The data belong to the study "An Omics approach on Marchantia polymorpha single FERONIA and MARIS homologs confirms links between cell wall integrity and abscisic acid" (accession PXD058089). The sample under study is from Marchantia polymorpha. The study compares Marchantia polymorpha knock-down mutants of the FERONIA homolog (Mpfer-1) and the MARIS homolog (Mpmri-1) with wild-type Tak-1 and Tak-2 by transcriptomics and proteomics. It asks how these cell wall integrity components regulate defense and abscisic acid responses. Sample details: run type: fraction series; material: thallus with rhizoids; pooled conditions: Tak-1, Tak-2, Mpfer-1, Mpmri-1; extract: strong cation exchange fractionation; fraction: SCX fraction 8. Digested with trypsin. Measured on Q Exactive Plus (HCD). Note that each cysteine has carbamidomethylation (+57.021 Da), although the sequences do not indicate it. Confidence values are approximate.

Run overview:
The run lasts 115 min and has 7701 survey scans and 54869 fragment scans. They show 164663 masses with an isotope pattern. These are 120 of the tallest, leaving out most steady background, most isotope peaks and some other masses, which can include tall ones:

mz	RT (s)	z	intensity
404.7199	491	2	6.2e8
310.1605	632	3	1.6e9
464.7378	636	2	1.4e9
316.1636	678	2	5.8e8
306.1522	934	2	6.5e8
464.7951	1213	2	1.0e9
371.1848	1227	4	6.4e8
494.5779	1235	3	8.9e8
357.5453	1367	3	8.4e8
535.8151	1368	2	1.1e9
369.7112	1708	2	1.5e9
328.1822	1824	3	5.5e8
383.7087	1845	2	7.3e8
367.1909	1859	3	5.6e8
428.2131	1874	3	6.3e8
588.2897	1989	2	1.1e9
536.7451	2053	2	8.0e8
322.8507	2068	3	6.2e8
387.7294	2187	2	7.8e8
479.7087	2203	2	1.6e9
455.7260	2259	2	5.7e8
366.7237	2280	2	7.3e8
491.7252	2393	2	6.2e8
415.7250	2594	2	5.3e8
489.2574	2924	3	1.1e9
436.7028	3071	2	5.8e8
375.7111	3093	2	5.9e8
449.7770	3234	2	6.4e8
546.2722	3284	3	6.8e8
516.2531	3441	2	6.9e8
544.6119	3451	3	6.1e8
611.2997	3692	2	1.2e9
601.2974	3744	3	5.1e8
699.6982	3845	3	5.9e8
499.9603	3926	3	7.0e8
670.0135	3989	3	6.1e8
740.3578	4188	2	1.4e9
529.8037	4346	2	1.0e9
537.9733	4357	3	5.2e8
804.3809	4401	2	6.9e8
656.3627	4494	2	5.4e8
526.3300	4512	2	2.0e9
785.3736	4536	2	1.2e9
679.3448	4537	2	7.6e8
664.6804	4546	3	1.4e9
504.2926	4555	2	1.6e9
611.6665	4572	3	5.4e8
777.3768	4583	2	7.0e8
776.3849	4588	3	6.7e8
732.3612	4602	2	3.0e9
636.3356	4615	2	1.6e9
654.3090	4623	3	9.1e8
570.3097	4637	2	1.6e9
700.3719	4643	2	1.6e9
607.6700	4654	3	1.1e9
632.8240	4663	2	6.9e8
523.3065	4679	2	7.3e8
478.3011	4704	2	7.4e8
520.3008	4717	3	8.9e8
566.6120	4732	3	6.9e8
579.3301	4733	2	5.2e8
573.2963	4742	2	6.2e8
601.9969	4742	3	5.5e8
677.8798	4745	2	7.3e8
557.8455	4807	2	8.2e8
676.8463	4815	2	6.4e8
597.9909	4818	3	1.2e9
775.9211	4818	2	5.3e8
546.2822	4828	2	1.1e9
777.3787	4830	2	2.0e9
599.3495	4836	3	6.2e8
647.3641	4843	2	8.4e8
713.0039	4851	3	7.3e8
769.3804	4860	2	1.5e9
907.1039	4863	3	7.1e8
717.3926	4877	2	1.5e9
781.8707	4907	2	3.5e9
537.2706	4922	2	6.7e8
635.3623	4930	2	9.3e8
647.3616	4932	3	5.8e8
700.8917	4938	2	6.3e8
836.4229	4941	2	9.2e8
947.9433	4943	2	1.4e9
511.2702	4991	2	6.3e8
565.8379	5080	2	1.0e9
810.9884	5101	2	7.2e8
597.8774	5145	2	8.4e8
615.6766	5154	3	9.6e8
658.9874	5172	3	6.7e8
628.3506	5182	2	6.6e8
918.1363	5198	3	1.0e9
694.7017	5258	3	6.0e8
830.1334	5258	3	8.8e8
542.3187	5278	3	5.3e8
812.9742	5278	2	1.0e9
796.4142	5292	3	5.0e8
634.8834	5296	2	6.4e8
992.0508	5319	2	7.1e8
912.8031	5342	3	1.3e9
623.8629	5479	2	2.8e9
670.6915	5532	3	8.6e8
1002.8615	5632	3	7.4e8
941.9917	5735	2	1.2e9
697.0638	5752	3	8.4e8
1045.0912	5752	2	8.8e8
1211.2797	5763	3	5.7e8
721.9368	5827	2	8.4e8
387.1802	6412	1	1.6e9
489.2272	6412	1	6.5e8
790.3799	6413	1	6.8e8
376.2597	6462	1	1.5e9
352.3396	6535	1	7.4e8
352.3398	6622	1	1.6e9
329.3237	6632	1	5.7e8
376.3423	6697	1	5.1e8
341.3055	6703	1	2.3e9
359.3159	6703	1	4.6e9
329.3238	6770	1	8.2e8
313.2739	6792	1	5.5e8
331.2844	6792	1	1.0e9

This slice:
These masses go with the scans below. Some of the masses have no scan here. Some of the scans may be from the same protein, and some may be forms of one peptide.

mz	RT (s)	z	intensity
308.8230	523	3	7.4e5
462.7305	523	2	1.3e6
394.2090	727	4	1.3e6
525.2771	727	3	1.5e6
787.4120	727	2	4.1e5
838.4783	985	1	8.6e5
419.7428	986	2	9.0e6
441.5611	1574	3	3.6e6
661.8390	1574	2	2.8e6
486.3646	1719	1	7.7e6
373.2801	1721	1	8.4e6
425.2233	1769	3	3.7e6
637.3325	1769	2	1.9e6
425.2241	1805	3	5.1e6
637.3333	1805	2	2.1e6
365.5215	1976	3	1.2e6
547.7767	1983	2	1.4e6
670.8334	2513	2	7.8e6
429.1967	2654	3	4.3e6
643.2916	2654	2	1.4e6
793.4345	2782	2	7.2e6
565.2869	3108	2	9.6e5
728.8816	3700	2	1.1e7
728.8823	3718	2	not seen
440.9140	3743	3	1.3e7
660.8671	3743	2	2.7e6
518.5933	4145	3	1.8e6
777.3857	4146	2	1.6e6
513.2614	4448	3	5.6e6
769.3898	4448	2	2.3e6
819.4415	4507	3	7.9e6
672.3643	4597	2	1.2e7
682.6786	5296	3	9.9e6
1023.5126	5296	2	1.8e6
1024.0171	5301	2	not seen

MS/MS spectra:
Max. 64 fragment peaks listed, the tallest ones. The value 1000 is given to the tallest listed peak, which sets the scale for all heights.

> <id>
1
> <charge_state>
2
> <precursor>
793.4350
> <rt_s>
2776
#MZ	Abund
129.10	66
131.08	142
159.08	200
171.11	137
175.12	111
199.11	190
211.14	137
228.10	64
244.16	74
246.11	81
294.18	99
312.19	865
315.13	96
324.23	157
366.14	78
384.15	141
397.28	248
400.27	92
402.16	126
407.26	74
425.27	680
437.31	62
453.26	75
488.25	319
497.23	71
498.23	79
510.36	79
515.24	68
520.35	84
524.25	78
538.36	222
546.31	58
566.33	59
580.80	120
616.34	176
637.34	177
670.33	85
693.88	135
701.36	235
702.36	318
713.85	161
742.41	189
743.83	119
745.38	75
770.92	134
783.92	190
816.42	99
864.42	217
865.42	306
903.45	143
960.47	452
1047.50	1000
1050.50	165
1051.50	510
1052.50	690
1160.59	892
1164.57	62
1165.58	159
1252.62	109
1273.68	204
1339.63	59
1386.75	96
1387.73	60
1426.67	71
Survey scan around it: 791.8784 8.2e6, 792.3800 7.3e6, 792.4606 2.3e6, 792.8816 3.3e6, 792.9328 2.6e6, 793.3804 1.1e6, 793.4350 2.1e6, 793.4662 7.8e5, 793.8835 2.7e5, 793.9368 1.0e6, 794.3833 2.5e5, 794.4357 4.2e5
First choice: TPLIISGSAEKPSER picked at isotope +1 0.99
Marked peaks:
131.08 → int. SA-CO
159.08 → int. SA
171.11 → a2
175.12 → y1
199.11 → b2
211.14 → int. PL
294.18 → b3-H2O
312.19 → b3
324.23 → int. PLI
397.28 → a4
407.26 → b4-H2O
425.27 → b4
437.31 → int. PLII
488.25 → y4
510.36 → a5
520.35 → b5-H2O
524.25 → y10++
538.36 → b5
580.80 → y11++
616.34 → y5
637.34 → y12++
693.88 → y13++
742.41 → y14++
745.38 → y6
783.92 → prec-H2O++
816.42 → y7
903.45 → y8
960.47 → y9
1047.50 → y10
1160.59 → y11
1273.68 → y12
1386.75 → y13

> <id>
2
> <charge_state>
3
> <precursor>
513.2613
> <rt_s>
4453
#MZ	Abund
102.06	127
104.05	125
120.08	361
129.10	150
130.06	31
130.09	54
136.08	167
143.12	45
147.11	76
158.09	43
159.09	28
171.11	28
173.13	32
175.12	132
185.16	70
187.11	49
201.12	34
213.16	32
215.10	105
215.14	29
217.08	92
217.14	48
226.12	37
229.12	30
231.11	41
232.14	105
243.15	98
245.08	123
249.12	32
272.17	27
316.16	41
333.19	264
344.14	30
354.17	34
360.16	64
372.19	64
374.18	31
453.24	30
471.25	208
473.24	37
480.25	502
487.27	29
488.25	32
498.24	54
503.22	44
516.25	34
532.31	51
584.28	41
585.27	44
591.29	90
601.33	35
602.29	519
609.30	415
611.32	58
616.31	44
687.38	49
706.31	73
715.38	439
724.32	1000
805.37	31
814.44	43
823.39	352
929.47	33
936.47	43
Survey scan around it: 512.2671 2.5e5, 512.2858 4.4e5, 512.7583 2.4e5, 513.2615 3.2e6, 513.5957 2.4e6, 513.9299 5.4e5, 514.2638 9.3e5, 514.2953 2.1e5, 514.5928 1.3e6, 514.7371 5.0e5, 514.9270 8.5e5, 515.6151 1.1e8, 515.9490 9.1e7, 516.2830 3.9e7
First choice: NKEVMIVDEFTGR 0.99
Marked peaks:
102.06 → immonium E
104.05 → immonium M
120.08 → immonium F
158.09 → y1-NH3
175.12 → y1
185.16 → int. IV-CO
187.11 → int. VD-CO
201.12 → int. EV-CO
213.16 → int. IV
215.10 → int. VD
217.08 → int. DE-CO
226.12 → b2-NH3
229.12 → int. EV
231.11 → int. FT-H2O
232.14 → y2
243.15 → b2
245.08 → int. DE
249.12 → int. FT
316.16 → y3-NH3
333.19 → y3
344.14 → int. VDE
354.17 → b3-H2O
360.16 → int. EVM
372.19 → b3
453.24 → b4-H2O
471.25 → b4
473.24 → int. EVMI
480.25 → y4
488.25 → int. KEVM
584.28 → b5-H2O
585.27 → b5-NH3
591.29 → y5-H2O
602.29 → b5
609.30 → y5
706.31 → y6-H2O
715.38 → b6
724.32 → y6
814.44 → b7
823.39 → y7
929.47 → b8
936.47 → y8

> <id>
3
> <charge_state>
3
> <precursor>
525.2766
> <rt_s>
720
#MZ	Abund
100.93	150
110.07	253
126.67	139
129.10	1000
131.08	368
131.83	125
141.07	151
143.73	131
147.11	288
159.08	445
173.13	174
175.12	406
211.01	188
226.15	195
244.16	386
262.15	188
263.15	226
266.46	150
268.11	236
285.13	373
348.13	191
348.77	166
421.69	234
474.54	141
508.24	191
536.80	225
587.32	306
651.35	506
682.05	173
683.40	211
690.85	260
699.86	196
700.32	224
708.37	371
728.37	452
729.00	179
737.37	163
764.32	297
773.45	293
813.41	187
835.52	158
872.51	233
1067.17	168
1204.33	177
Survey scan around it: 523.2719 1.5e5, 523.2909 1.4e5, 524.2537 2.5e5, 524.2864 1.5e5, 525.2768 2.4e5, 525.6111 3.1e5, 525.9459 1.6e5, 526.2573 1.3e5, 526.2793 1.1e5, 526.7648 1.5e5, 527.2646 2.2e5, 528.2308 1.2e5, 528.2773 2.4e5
First choice: TGNGATAEVSKGEKPK 0.99
Marked peaks:
129.10 → y1-H2O
131.08 → a2
141.07 → b2-H2O
147.11 → y1
159.08 → b2
226.15 → y2-H2O
244.16 → y2
536.80 → y10++
587.32 → y11++
651.35 → y13++
699.86 → y14-NH3++
708.37 → y14++
728.37 → y15-NH3++
773.45 → y7
872.51 → y8

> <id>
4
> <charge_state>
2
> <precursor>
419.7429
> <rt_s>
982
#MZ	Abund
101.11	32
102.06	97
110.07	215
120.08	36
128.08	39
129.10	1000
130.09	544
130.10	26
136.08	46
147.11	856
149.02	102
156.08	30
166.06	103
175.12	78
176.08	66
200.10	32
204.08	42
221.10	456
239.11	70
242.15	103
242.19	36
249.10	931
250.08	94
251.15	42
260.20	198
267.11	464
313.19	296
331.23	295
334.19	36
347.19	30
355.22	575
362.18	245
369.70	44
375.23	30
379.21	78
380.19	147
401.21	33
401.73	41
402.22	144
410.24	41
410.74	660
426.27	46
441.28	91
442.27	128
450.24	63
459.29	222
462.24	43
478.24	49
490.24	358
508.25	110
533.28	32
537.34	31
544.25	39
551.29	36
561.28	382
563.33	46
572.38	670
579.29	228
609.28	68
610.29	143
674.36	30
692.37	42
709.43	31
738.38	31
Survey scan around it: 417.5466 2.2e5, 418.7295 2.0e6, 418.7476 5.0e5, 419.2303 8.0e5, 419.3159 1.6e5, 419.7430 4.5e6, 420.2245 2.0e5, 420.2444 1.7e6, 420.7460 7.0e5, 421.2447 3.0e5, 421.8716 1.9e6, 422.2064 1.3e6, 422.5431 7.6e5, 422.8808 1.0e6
First choice: EHLQALK 0.99
Marked peaks:
101.11 → immonium K
102.06 → a1
110.07 → immonium H
129.10 → y1-H2O
130.09 → y1-NH3
147.11 → y1
200.10 → int. QA
239.11 → a2
242.15 → int. LQ
242.19 → y2-H2O
249.10 → b2-H2O
251.15 → int. HL
260.20 → y2
267.11 → b2
313.19 → int. LQA
331.23 → y3
355.22 → y6++
362.18 → b3-H2O
379.21 → int. HLQ
380.19 → b3
410.74 → prec-H2O++
426.27 → int. LQAL
441.28 → y4-H2O
442.27 → y4-NH3
450.24 → int. HLQA
459.29 → y4
490.24 → b4-H2O
508.25 → b4
561.28 → b5-H2O
572.38 → y5
579.29 → b5
674.36 → b6-H2O
692.37 → b6
709.43 → y6

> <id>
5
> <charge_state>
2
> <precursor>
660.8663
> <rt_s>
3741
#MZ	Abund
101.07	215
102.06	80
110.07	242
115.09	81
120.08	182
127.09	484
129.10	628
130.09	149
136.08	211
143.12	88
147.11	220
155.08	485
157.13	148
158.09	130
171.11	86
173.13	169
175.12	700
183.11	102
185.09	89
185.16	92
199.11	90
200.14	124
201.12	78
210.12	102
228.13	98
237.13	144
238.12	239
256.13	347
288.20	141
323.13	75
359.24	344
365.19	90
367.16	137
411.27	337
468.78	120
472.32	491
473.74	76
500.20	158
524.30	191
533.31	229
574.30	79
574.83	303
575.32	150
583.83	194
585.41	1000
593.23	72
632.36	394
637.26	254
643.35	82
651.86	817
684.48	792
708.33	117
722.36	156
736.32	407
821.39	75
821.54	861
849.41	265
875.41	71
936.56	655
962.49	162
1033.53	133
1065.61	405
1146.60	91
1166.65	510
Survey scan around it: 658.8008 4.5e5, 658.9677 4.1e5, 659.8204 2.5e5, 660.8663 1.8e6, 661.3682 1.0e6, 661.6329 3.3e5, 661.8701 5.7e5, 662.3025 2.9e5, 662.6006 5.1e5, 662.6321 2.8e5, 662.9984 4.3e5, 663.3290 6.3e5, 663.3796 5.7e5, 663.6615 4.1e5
First choice: GPTEDHVILALR 0.99
Marked peaks:
102.06 → immonium E
110.07 → immonium H
127.09 → a2
155.08 → b2
158.09 → y1-NH3
171.11 → int. PT-CO
175.12 → y1
199.11 → int. PT
228.13 → a3
237.13 → int. HV
238.12 → b3-H2O
256.13 → b3
288.20 → y2
359.24 → y3
367.16 → b4-H2O
411.27 → y7++
468.78 → y8++
472.32 → y4
500.20 → b5
524.30 → y9-H2O++
533.31 → y9++
574.83 → y10-H2O++
575.32 → y10-NH3++
583.83 → y10++
585.41 → y5
632.36 → y11++
637.26 → b6
651.86 → prec-H2O++
684.48 → y6
708.33 → a7
736.32 → b7
821.54 → y7
849.41 → b8
936.56 → y8
962.49 → b9
1033.53 → b10
1065.61 → y9
1166.65 → y10

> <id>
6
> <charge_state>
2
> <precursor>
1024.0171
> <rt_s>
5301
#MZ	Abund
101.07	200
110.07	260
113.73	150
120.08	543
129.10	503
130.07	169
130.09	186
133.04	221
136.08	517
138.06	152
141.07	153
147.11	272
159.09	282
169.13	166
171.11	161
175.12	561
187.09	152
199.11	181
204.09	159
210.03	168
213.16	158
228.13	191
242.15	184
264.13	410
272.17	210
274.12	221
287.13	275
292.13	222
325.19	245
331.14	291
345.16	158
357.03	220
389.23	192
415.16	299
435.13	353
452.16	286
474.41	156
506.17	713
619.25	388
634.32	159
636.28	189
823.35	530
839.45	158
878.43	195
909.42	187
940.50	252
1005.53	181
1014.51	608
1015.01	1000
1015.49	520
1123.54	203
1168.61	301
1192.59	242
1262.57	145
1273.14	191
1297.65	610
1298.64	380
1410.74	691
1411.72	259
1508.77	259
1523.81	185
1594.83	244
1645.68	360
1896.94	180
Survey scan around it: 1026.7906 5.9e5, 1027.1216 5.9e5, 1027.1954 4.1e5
First choice: QYCALLEDLTAEHLLEK picked at isotope +1 0.99
Marked peaks:
101.07 → a1
110.07 → immonium H
129.10 → y1-H2O
130.09 → y1-NH3
133.04 → immonium C(cam)
136.08 → immonium Y
147.11 → y1
264.13 → a2
274.12 → b2-H2O
292.13 → b2
345.16 → int. CAL
389.23 → y3
435.13 → b3-NH3
452.16 → b3
506.17 → b4-NH3
619.25 → b5-NH3
636.28 → b5
839.45 → y7
940.50 → y8
1014.51 → prec-H2O++
1015.01 → prec-NH3++
1168.61 → y10
1297.65 → y11
1410.74 → y12
1523.81 → y13
1594.83 → y14

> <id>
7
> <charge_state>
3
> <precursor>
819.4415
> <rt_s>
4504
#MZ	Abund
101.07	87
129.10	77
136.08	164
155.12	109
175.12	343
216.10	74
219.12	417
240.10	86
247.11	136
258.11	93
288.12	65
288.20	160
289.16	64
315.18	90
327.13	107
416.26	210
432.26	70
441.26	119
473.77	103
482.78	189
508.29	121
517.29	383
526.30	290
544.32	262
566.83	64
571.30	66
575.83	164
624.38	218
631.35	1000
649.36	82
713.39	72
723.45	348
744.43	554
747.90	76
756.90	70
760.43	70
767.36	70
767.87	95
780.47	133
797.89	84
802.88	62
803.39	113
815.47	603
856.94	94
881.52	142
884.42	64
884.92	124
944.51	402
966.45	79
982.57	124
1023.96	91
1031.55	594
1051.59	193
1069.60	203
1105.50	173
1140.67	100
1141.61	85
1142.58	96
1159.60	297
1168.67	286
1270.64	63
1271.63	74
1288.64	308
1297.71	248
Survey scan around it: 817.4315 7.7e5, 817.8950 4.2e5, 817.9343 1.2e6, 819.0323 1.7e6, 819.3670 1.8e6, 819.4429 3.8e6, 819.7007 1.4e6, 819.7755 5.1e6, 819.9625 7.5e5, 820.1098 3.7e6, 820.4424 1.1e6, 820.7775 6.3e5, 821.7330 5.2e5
First choice: TGRPVLVGTTSVEQSEALSQQLR 0.99
Marked peaks:
101.07 → immonium Q
175.12 → y1
216.10 → int. QS
240.10 → int. EQ-H2O
258.11 → int. EQ
288.12 → int. SEA
288.20 → y2
315.18 → b3
416.26 → y3
432.26 → b9-H2O++
441.26 → b9++
482.78 → b10-H2O++
526.30 → b11-H2O++
544.32 → y4
571.30 → y10-H2O++
575.83 → b12-H2O++
624.38 → b6
631.35 → y5
649.36 → b13++
713.39 → b14++
723.45 → b7
744.43 → y6
747.90 → b15-H2O++
756.90 → b15++
780.47 → b8
815.47 → y7
856.94 → b17++
881.52 → b9
944.51 → y8
982.57 → b10
1031.55 → y9
1051.59 → b11-H2O
1069.60 → b11
1140.67 → a12
1141.61 → b22++
1142.58 → y10-NH3
1159.60 → y10
1168.67 → b12
1270.64 → y11-H2O
1271.63 → y11-H2O isotope
1288.64 → y11
1297.71 → b13

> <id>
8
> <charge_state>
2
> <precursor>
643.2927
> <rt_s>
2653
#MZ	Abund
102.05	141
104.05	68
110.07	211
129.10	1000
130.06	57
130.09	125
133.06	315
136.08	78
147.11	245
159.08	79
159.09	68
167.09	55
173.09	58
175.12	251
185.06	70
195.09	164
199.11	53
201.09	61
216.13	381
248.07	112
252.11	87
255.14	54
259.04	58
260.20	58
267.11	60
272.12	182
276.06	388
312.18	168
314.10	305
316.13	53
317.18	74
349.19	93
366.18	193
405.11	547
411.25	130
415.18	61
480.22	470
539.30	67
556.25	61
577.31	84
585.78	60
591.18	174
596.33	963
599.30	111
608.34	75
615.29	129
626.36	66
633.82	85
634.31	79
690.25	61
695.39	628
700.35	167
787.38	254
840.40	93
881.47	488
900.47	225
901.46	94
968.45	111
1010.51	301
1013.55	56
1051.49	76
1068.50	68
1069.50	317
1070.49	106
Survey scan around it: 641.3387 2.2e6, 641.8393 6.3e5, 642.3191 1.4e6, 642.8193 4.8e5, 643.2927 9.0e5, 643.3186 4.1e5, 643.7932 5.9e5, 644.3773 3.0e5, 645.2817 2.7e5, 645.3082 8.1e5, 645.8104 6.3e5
First choice: DCEWVGQVHR 0.99
Marked peaks:
102.05 → immonium E
110.07 → immonium H
159.09 → immonium W
175.12 → y1
248.07 → a2
276.06 → b2
312.18 → y2
405.11 → b3
411.25 → y3
539.30 → y4
585.78 → y9++
591.18 → b4
596.33 → y5
690.25 → b5
695.39 → y6
881.47 → y7
1010.51 → y8

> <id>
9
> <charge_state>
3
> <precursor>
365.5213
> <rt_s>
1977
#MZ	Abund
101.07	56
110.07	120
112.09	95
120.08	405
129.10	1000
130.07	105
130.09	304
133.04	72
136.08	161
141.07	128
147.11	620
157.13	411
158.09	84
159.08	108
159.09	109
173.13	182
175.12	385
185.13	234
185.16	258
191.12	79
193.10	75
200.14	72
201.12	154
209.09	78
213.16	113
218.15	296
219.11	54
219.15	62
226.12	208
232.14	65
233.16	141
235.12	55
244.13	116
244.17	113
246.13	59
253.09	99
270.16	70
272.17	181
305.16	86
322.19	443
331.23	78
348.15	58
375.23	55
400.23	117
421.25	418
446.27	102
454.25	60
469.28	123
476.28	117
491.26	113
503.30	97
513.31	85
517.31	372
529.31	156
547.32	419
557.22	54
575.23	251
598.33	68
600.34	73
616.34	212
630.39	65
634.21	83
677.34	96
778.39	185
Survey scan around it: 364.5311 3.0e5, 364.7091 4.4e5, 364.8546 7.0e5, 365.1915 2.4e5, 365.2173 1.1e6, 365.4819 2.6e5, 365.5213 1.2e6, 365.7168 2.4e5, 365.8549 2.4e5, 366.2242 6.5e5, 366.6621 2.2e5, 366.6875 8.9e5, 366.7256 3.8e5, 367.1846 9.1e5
First choice: KDESDVVFR 0.99
Marked peaks:
112.09 → immonium R-NH3
120.08 → immonium F
158.09 → y1-NH3
175.12 → y1
226.12 → b2-H2O
244.13 → b2
305.16 → y2-NH3
322.19 → y2
421.25 → y3
503.30 → y4-NH3
557.22 → b5-H2O
575.23 → b5

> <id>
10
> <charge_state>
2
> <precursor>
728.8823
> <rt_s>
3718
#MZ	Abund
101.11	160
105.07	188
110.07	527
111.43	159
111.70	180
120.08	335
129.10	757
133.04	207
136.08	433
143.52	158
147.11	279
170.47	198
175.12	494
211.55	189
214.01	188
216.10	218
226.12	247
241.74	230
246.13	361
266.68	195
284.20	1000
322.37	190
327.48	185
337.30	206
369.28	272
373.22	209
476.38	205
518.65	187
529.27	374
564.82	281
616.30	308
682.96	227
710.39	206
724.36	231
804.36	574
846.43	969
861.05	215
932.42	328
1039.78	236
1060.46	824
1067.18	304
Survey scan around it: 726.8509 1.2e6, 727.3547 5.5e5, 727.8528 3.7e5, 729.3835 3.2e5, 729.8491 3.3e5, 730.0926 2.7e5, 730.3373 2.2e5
First choice: IGLIQQGMSPQER 0.99
Marked peaks:
175.12 → y1
284.20 → b3
529.27 → y4
616.30 → y5
804.36 → y7
932.42 → y8
1060.46 → y9

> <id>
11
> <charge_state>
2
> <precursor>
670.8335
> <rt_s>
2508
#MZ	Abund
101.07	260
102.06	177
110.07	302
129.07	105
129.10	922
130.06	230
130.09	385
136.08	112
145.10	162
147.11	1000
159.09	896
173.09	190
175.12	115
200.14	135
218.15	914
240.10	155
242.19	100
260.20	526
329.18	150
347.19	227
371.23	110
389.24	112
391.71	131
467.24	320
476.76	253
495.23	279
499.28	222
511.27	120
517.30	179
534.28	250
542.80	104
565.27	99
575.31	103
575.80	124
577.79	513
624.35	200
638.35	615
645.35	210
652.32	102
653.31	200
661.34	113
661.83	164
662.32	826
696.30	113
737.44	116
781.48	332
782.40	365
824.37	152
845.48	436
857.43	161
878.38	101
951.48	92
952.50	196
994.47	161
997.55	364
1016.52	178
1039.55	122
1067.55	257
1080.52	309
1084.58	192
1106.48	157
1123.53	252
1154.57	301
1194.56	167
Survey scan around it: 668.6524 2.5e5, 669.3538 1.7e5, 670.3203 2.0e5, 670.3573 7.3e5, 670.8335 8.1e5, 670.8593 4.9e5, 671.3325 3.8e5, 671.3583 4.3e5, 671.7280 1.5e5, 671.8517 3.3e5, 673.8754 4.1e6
First choice: WSDGLHQAVEAK 0.85 or WSDGIHQAVEAK 0.10
Mass alone cannot separate the I and L versions.
Marked peaks for the leading candidate:
101.07 → immonium Q
102.06 → immonium E
110.07 → immonium H
129.10 → y1-H2O
130.09 → y1-NH3
147.11 → y1
159.09 → immonium W
200.14 → y2-H2O
218.15 → y2
329.18 → y3-H2O
347.19 → y3
391.71 → y7++
476.76 → y9++
499.28 → y5-H2O
517.30 → y5
534.28 → y10++
577.79 → y11++
645.35 → y6
661.83 → prec-H2O++
662.32 → prec-NH3++
696.30 → b6
782.40 → y7
824.37 → b7
878.38 → b8-NH3
952.50 → y9
994.47 → b9
1067.55 → y10
1106.48 → b10-NH3
1123.53 → b10
1154.57 → y11
1194.56 → b11

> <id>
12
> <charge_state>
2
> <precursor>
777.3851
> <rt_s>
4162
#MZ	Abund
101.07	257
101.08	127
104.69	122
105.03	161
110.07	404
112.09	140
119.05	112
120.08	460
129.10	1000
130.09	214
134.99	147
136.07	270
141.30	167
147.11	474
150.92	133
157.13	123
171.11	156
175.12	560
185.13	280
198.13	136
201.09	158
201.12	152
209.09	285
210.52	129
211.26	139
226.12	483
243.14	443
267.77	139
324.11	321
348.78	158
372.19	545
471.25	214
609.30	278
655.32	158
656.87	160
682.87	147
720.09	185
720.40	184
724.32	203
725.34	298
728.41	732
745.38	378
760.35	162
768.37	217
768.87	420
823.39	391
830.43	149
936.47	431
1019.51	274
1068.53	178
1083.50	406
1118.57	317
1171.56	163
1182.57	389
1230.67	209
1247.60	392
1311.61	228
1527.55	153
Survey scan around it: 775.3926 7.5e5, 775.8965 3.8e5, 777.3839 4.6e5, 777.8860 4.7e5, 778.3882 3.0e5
Compared with scan 2, this peptide measures about 15.99 Da heavier. The peaks in common include that scan's b2, b3, b4, y1, y5, y6, y7 and y8. Moved by the same mass: scan 2's b7 to 830.43.
First choice: NKEVM[Oxidation]IVDEFTGR 0.99
Marked peaks:
112.09 → immonium R-NH3
120.08 → immonium F
175.12 → y1
226.12 → b2-NH3
243.14 → b2
372.19 → b3
471.25 → b4
609.30 → y5
724.32 → y6
745.38 → prec-CH4SO++
768.37 → prec-H2O++
768.87 → prec-NH3++
823.39 → y7
830.43 → b7
936.47 → y8
1019.51 → y9-CH4SO
1083.50 → y9
1118.57 → y10-CH4SO
1182.57 → y10
1311.61 → y11

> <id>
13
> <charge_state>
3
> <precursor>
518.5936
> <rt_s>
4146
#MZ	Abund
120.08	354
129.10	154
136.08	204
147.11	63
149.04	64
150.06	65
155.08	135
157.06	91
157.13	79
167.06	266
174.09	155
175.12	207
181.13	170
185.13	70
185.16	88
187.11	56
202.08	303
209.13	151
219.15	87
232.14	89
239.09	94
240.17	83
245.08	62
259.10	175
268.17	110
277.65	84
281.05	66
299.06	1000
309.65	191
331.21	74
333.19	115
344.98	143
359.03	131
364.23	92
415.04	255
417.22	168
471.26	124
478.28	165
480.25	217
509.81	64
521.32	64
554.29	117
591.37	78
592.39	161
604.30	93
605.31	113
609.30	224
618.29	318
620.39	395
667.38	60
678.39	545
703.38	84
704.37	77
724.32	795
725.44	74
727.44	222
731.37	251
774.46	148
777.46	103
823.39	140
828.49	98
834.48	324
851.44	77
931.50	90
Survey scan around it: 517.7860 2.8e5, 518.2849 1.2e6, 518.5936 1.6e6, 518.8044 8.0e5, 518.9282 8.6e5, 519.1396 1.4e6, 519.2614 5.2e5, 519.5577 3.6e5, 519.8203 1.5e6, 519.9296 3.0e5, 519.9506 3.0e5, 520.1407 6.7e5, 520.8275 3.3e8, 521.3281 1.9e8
Same neutral mass as scan 12, at another charge and at about the same time. Recurring here: that scan's b4, y1, y5, y6 and y7.
First choice: NKEVM[Oxidation]IVDEFTGR 0.99
Marked peaks:
120.08 → immonium F
175.12 → y1
232.14 → y2
309.65 → b5++
333.19 → y3
471.26 → b4
480.25 → y4
554.29 → b5-CH4SO
609.30 → y5
618.29 → b5
667.38 → b6-CH4SO
703.38 → a6
724.32 → y6
731.37 → b6
823.39 → y7
Likely interfering peptide: NSGVSLFGVR (2+, m/z 518.28): b2 202.08, b3 259.10, y3 331.21, y4 478.28, y6 678.39, y7 777.46, y8 834.48

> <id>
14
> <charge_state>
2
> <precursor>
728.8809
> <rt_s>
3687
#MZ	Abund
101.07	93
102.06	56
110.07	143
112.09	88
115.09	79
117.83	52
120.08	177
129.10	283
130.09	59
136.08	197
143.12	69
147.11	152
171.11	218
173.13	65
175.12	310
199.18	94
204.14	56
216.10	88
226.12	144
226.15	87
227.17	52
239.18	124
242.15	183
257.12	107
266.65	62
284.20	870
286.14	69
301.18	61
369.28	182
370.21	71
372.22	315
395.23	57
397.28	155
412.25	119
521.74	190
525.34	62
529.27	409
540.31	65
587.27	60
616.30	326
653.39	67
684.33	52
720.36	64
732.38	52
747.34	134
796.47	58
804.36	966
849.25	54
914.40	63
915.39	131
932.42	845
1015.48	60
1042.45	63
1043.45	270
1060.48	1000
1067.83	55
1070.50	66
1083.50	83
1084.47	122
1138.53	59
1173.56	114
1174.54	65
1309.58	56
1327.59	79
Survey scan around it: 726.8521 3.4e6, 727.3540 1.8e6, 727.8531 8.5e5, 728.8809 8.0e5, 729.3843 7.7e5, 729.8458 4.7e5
Same precursor as scan 10. The peaks in common include scan 10's b3, y1, y4, y5, y7, y8 and y9.
First choice: IGLIQQGMSPQER 0.99
Marked peaks:
101.07 → immonium Q
102.06 → immonium E
112.09 → immonium R-NH3
143.12 → a2
171.11 → b2
175.12 → y1
199.18 → int. LI-CO
226.12 → int. PQ
227.17 → int. LI
242.15 → int. IQ
257.12 → int. QQ
284.20 → b3
369.28 → a4
370.21 → int. IQQ
397.28 → b4
412.25 → int. GLIQ
521.74 → y9-H2O++
525.34 → b5
529.27 → y4
616.30 → y5
653.39 → b6
720.36 → prec-NH3++
747.34 → y6
804.36 → y7
915.39 → y8-NH3
932.42 → y8
1043.45 → y9-NH3
1060.48 → y9
1173.56 → y10

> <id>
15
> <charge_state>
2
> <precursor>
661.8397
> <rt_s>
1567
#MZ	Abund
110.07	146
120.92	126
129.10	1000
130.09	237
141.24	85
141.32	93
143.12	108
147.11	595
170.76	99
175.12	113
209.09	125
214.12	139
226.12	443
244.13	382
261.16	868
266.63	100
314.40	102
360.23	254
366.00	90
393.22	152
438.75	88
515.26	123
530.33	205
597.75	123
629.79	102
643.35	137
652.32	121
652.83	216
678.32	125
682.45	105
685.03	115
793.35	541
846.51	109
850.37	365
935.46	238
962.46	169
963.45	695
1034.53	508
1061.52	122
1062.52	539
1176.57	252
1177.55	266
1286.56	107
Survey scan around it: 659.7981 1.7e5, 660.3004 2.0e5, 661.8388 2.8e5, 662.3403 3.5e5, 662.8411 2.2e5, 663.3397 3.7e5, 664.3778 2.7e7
First choice: TRQEYN[Deamidated]GLVNK 0.99
Marked peaks:
129.10 → y1-H2O
130.09 → y1-NH3
147.11 → y1
214.12 → int. VN
244.13 → y2-NH3
261.16 → y2
360.23 → y3
515.26 → b4
530.33 → y5
652.83 → prec-H2O++
678.32 → b5
793.35 → b6
850.37 → b7
935.46 → a8
963.45 → b8
1034.53 → a9
1062.52 → b9
1176.57 → b10

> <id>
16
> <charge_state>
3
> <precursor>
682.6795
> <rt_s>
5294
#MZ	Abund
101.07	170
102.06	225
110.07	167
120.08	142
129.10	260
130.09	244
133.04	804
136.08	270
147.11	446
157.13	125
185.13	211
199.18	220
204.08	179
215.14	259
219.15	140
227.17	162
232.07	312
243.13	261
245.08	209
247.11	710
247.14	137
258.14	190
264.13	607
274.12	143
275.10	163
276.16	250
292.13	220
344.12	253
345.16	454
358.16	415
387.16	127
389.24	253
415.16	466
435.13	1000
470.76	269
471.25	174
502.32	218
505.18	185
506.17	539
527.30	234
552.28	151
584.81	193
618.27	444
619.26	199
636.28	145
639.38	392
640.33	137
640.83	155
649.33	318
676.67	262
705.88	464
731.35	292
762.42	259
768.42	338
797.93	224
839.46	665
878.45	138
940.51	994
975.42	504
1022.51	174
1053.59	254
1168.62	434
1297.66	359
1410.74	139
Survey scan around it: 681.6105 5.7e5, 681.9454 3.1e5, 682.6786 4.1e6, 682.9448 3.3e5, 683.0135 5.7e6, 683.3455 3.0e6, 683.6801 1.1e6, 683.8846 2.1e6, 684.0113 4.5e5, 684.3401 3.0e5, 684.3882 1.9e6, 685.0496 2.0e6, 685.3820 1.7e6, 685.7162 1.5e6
First choice: QYCALLEDLTAEHLLEK 0.99
Marked peaks:
101.07 → a1
102.06 → immonium E
110.07 → immonium H
129.10 → y1-H2O
130.09 → y1-NH3
133.04 → immonium C(cam)
136.08 → immonium Y
147.11 → y1
157.13 → int. AL-CO
185.13 → int. AL
199.18 → int. LL-CO
204.08 → int. CA-CO
215.14 → int. LT
227.17 → int. LL
232.07 → int. CA
243.13 → int. LE
245.08 → int. ED
258.14 → y2-H2O
264.13 → a2
274.12 → b2-H2O
275.10 → b2-NH3
276.16 → y2
292.13 → b2
345.16 → int. CAL
358.16 → int. LED
389.24 → y3
435.13 → b3-NH3
470.76 → y8++
502.32 → y4
505.18 → b4-H2O
506.17 → b4-NH3
527.30 → y9++
584.81 → y10++
618.27 → b5-H2O
636.28 → b5
639.38 → y5
640.33 → y11-H2O++
640.83 → y11-H2O++ isotope
649.33 → y11++
676.67 → prec-H2O+++
705.88 → y12++
731.35 → b6-H2O
762.42 → y13++
768.42 → y6
797.93 → y14++
839.46 → y7
940.51 → y8
975.42 → b8-H2O
1053.59 → y9
1168.62 → y10
1297.66 → y11
1410.74 → y12

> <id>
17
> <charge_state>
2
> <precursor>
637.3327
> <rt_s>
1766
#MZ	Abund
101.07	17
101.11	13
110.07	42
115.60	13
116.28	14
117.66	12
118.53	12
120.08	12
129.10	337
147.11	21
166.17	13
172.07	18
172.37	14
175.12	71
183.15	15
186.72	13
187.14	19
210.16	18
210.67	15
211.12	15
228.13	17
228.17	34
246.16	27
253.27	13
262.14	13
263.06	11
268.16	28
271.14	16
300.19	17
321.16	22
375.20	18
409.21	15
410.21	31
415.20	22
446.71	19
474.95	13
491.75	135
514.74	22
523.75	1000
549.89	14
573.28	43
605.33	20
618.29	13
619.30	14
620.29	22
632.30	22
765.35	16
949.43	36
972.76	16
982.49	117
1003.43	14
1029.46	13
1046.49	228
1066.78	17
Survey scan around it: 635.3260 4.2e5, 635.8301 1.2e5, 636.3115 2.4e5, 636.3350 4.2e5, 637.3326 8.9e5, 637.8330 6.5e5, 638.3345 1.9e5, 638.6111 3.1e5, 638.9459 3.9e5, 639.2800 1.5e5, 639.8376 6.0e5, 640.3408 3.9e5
First choice: KVPGLM[Oxidation]QEAER 0.99
Marked peaks:
101.07 → immonium Q
101.11 → a1
175.12 → y1
210.16 → b2-H2O
228.17 → b2
268.16 → int. PGL
375.20 → y3
415.20 → int. PGLM[Oxidation]
446.71 → y7++
491.75 → y9-CH4SO++
514.74 → y9-H2O++
523.75 → y9++
573.28 → y10++
605.33 → prec-CH4SO++
632.30 → y5
949.43 → y8
982.49 → y9-CH4SO
1029.46 → y9-NH3
1046.49 → y9

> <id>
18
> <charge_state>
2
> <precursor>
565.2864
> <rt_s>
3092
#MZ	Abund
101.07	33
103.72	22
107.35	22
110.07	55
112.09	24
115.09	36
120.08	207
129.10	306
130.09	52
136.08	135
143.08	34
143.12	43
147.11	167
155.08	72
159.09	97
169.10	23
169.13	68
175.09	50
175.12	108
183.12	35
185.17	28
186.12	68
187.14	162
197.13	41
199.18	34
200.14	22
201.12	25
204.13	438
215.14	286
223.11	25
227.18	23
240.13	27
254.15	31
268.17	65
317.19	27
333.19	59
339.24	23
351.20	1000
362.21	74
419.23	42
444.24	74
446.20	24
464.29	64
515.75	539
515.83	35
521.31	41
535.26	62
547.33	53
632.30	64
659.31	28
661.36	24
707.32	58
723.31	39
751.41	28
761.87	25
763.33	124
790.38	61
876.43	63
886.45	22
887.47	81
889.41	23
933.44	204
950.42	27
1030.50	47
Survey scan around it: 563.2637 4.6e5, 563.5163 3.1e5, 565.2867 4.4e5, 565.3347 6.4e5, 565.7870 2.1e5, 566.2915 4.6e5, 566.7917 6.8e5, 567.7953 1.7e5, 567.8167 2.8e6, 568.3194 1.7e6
First choice: VPGLMQEAER 0.99
Marked peaks:
101.07 → immonium Q
112.09 → immonium R-NH3
169.13 → a2
175.12 → y1
197.13 → b2
254.15 → b3
268.17 → int. PGL
515.75 → y9++
632.30 → y5
763.33 → y6
876.43 → y7
933.44 → y8
1030.50 → y9

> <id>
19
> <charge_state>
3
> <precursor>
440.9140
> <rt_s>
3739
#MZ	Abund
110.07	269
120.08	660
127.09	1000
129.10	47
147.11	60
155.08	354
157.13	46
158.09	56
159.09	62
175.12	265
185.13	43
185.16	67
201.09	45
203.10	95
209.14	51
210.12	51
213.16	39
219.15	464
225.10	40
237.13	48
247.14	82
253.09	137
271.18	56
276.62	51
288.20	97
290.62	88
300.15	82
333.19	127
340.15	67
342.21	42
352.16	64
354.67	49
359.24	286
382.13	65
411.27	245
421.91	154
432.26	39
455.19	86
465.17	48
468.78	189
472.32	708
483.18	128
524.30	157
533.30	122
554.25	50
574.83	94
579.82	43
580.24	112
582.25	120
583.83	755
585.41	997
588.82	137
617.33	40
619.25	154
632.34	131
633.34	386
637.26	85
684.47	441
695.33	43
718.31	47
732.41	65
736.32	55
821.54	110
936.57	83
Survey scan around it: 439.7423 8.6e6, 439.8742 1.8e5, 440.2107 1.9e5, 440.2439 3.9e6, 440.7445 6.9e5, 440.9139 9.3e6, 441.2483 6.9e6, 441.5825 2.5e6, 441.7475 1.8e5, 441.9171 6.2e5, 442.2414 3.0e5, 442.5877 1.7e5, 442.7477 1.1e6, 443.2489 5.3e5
The same neutral mass as scan 5, in a different charge state and at about the same time. Recurring here: that scan's y5, y6, y7, y7++, y8, y8++, y9++ and y10++.
First choice: GPTEDHVILALR 0.99
Marked peaks:
110.07 → immonium H
127.09 → a2
155.08 → b2
157.13 → int. LA-CO
158.09 → y1-NH3
175.12 → y1
185.13 → int. LA
185.16 → int. VI-CO
209.14 → int. HV-CO
213.16 → int. VI
225.10 → int. DH-CO
237.13 → int. HV
253.09 → int. DH
271.18 → y2-NH3
288.20 → y2
342.21 → y3-NH3
352.16 → int. DHV
359.24 → y3
382.13 → int. EDH
411.27 → y7++
421.91 → y11+++
468.78 → y8++
472.32 → y4
483.18 → int. TEDH
524.30 → y9-H2O++
533.30 → y9++
574.83 → y10-H2O++
580.24 → int. PTEDH
583.83 → y10++
585.41 → y5
619.25 → b6-H2O
637.26 → b6
684.47 → y6
718.31 → b7-H2O
736.32 → b7
821.54 → y7
936.57 → y8

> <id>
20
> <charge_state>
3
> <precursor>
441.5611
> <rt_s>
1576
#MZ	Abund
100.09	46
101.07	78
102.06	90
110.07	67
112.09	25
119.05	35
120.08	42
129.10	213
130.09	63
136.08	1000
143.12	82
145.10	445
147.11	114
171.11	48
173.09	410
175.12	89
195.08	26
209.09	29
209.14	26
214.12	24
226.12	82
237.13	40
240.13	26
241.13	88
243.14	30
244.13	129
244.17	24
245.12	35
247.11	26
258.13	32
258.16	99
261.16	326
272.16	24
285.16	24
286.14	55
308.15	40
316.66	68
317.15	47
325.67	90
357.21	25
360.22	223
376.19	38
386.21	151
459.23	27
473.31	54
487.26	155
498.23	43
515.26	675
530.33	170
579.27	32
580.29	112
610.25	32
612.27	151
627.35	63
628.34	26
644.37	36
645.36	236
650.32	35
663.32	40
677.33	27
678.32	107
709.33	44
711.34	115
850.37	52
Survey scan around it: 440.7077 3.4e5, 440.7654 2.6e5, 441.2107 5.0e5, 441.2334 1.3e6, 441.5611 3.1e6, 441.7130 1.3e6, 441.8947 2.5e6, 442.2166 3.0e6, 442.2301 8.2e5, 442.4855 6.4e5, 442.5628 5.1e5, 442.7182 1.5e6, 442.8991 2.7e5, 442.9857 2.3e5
Same neutral mass as scan 15, in a different charge state and at about the same time. Shared peaks include scan 15's b4, b5, b7, y1, y2, y3 and y5.
First choice: TRQEYN[Deamidated]GLVNK 0.99
Marked peaks:
101.07 → immonium Q
102.06 → immonium E
112.09 → immonium R-NH3
129.10 → y1-H2O
130.09 → y1-NH3
136.08 → immonium Y
143.12 → int. GL-CO
147.11 → y1
171.11 → int. GL
214.12 → int. VN
241.13 → b2-NH3
243.14 → y2-H2O
244.13 → y2-NH3
258.13 → b4++
258.16 → b2
261.16 → y2
286.14 → int. N[Deamidated]GL
360.22 → y3
386.21 → b3
473.31 → y4
487.26 → a4
498.23 → b4-NH3
515.26 → b4
530.33 → y5
645.36 → y6
650.32 → a5
678.32 → b5
850.37 → b7

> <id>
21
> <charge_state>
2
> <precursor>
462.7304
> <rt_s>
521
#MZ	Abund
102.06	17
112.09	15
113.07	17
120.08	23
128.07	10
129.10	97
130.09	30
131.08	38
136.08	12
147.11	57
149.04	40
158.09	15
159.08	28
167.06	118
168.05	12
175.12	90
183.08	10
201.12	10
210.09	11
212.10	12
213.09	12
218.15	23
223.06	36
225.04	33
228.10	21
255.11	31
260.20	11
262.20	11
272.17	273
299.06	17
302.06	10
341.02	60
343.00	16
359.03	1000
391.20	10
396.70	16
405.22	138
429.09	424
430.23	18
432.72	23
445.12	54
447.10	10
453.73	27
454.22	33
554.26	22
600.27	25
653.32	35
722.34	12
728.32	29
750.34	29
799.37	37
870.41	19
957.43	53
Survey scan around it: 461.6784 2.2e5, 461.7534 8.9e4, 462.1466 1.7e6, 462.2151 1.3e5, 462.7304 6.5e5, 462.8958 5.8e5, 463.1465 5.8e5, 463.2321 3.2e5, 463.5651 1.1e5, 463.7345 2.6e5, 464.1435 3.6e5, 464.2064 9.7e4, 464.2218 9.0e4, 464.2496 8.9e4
First choice: DRVYSER 0.85 or anything else 0.15
Marked peaks:
102.06 → immonium E
112.09 → immonium R-NH3
136.08 → immonium Y
158.09 → y1-NH3
175.12 → y1
255.11 → b2-NH3
391.20 → y3
396.70 → y6-NH3++
405.22 → y6++
453.73 → prec-H2O++
454.22 → prec-NH3++
554.26 → y4
653.32 → y5
722.34 → a6
750.34 → b6

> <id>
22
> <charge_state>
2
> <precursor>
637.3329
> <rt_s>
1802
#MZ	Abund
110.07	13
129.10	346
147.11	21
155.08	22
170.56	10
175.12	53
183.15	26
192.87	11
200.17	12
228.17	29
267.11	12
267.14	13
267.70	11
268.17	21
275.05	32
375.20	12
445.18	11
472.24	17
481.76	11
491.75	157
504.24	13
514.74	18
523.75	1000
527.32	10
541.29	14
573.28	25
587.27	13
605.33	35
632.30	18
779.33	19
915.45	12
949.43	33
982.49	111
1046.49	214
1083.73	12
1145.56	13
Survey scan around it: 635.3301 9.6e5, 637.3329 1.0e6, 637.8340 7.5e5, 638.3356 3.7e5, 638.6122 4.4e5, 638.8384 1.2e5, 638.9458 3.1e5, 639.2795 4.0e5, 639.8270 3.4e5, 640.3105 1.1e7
The same precursor as scan 17. Recurring here: scan 17's b2, y1, y3, y5, y8, y9, y9++ and y10++.
First choice: KVPGLM[Oxidation]QEAER 0.99
Marked peaks:
155.08 → int. PG
175.12 → y1
200.17 → a2
228.17 → b2
268.17 → int. PGL
375.20 → y3
491.75 → y9-CH4SO++
504.24 → y4
514.74 → y9-H2O++
523.75 → y9++
541.29 → y10-CH4SO++
573.28 → y10++
605.33 → prec-CH4SO++
632.30 → y5
779.33 → y6
949.43 → y8
982.49 → y9-CH4SO
1046.49 → y9
1145.56 → y10

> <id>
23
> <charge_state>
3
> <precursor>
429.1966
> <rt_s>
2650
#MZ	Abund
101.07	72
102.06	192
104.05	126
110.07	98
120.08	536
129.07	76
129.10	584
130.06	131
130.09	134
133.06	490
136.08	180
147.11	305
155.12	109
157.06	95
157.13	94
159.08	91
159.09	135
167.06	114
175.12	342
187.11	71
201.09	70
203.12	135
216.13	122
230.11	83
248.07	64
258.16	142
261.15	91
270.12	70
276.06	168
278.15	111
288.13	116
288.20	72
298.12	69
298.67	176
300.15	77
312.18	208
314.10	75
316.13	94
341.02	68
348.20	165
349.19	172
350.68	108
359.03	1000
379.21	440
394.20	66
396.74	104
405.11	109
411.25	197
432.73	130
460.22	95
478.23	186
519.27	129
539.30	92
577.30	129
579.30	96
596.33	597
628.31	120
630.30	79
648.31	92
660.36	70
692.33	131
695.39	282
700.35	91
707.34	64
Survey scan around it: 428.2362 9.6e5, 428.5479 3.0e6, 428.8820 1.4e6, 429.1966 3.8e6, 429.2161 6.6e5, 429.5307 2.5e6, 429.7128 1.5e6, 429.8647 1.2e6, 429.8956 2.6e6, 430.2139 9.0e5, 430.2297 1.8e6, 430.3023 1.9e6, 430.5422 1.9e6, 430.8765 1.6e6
Same neutral mass as scan 8, in a different charge state and at about the same time. Recurring here: that scan's b2, b3, y1, y2, y3, y4, y5 and y6.
First choice: DCEWVGQVHR 0.99
Marked peaks:
101.07 → immonium Q
102.06 → immonium E
110.07 → immonium H
159.09 → immonium W
175.12 → y1
248.07 → a2
276.06 → b2
298.67 → y5++
312.18 → y2
348.20 → y6++
405.11 → b3
411.25 → y3
432.73 → y7-NH3++
539.30 → y4
579.30 → y5-NH3
596.33 → y5
695.39 → y6

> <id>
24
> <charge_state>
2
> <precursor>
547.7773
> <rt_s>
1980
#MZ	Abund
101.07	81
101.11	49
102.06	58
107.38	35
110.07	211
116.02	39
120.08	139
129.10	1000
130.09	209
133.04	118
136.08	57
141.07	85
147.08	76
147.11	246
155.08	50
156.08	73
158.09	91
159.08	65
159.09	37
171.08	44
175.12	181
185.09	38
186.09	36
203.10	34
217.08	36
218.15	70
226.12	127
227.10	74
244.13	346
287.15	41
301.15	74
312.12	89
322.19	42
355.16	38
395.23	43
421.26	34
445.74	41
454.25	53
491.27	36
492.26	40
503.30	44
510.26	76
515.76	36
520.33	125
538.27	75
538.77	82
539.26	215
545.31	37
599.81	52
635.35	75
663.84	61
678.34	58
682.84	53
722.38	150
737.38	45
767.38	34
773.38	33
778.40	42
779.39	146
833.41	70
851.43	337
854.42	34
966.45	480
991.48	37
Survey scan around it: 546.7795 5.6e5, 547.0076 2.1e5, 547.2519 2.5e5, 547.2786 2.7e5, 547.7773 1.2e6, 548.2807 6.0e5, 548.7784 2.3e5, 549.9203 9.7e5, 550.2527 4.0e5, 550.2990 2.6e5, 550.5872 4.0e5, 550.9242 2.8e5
Same neutral mass as scan 9, in a different charge state and at about the same time. Shared peaks include scan 9's b2, y1, y2 and y3.
First choice: KDESDVVFR 0.99
Marked peaks:
101.11 → a1
102.06 → immonium E
120.08 → immonium F
158.09 → y1-NH3
175.12 → y1
217.08 → int. ES
226.12 → b2-H2O
227.10 → b2-NH3
244.13 → b2
322.19 → y2
355.16 → b3-H2O
421.26 → y3
503.30 → y4-NH3
520.33 → y4
538.77 → prec-H2O++
539.26 → prec-NH3++
635.35 → y5
722.38 → y6
833.41 → y7-H2O
851.43 → y7
966.45 → y8

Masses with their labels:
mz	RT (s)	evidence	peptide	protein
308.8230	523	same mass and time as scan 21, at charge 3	DRVYSER	Protein translocase subunit SecA (A0AAF6BGP6)
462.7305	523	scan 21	DRVYSER	Protein translocase subunit SecA (A0AAF6BGP6)
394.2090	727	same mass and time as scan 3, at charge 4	TGNGATAEVSKGEKPK	Protein translocase subunit SecA (A0AAF6BGP6)
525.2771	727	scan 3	TGNGATAEVSKGEKPK	Protein translocase subunit SecA (A0AAF6BGP6)
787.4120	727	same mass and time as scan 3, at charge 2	TGNGATAEVSKGEKPK	Protein translocase subunit SecA (A0AAF6BGP6)
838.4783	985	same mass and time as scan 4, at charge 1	EHLQALK	Protein translocase subunit SecA (A0AAF6BGP6)
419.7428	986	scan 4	EHLQALK	Protein translocase subunit SecA (A0AAF6BGP6)
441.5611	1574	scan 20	TRQEYN[Deamidated]GLVNK	Protein translocase subunit SecA (A0AAF6BGP6)
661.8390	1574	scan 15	TRQEYN[Deamidated]GLVNK	Protein translocase subunit SecA (A0AAF6BGP6)
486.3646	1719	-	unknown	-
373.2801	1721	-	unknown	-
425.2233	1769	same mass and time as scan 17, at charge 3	KVPGLM[Oxidation]QEAER	Protein translocase subunit SecA (A0AAF6BGP6)
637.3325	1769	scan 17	KVPGLM[Oxidation]QEAER	Protein translocase subunit SecA (A0AAF6BGP6)
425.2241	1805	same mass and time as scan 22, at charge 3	KVPGLM[Oxidation]QEAER	Protein translocase subunit SecA (A0AAF6BGP6)
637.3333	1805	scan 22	KVPGLM[Oxidation]QEAER	Protein translocase subunit SecA (A0AAF6BGP6)
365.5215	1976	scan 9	KDESDVVFR	Protein translocase subunit SecA (A0AAF6BGP6)
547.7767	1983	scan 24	KDESDVVFR	Protein translocase subunit SecA (A0AAF6BGP6)
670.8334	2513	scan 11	WSDGLHQAVEAK	Protein translocase subunit SecA (A0AAF6BGP6)
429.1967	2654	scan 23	DCEWVGQVHR	Protein translocase subunit SecA (A0AAF6BGP6)
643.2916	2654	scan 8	DCEWVGQVHR	Protein translocase subunit SecA (A0AAF6BGP6)
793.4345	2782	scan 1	TPLIISGSAEKPSER picked at isotope +1	Protein translocase subunit SecA (A0AAF6BGP6)
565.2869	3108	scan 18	VPGLMQEAER	Protein translocase subunit SecA (A0AAF6BGP6)
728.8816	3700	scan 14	IGLIQQGMSPQER	Protein translocase subunit SecA (A0AAF6BGP6)
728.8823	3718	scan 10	IGLIQQGMSPQER	Protein translocase subunit SecA (A0AAF6BGP6)
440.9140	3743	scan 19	GPTEDHVILALR	Protein translocase subunit SecA (A0AAF6BGP6)
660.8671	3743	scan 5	GPTEDHVILALR	Protein translocase subunit SecA (A0AAF6BGP6)
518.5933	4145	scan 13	NKEVM[Oxidation]IVDEFTGR	Protein translocase subunit SecA (A0AAF6BGP6)
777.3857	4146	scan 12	NKEVM[Oxidation]IVDEFTGR	Protein translocase subunit SecA (A0AAF6BGP6)
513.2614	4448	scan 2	NKEVMIVDEFTGR	Protein translocase subunit SecA (A0AAF6BGP6)
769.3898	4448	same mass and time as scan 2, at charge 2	NKEVMIVDEFTGR	Protein translocase subunit SecA (A0AAF6BGP6)
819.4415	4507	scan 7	TGRPVLVGTTSVEQSEALSQQLR	Protein translocase subunit SecA (A0AAF6BGP6)
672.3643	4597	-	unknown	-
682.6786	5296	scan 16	QYCALLEDLTAEHLLEK	Protein translocase subunit SecA (A0AAF6BGP6)
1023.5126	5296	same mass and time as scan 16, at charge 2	QYCALLEDLTAEHLLEK	Protein translocase subunit SecA (A0AAF6BGP6)
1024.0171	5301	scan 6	QYCALLEDLTAEHLLEK picked at isotope +1	Protein translocase subunit SecA (A0AAF6BGP6)

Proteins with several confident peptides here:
- Scans 1, 2, 3, 4, 5, 6, 7, 8, 9, 10, 11, 12, 13, 14, 15, 16, 17, 18, 19, 20, 21, 22, 23 and 24: 15 peptides of Protein translocase subunit SecA (Mp_5g09750, A0AAF6BGP6). These scans cover residues 120-130, 242-251, 257-269, 324-338, 414-426, 433-444, 505-513, 532-554, 694-705, 834-840, 889-905, 934-944, 957-963 and 1030-1045 of its 1058 residues.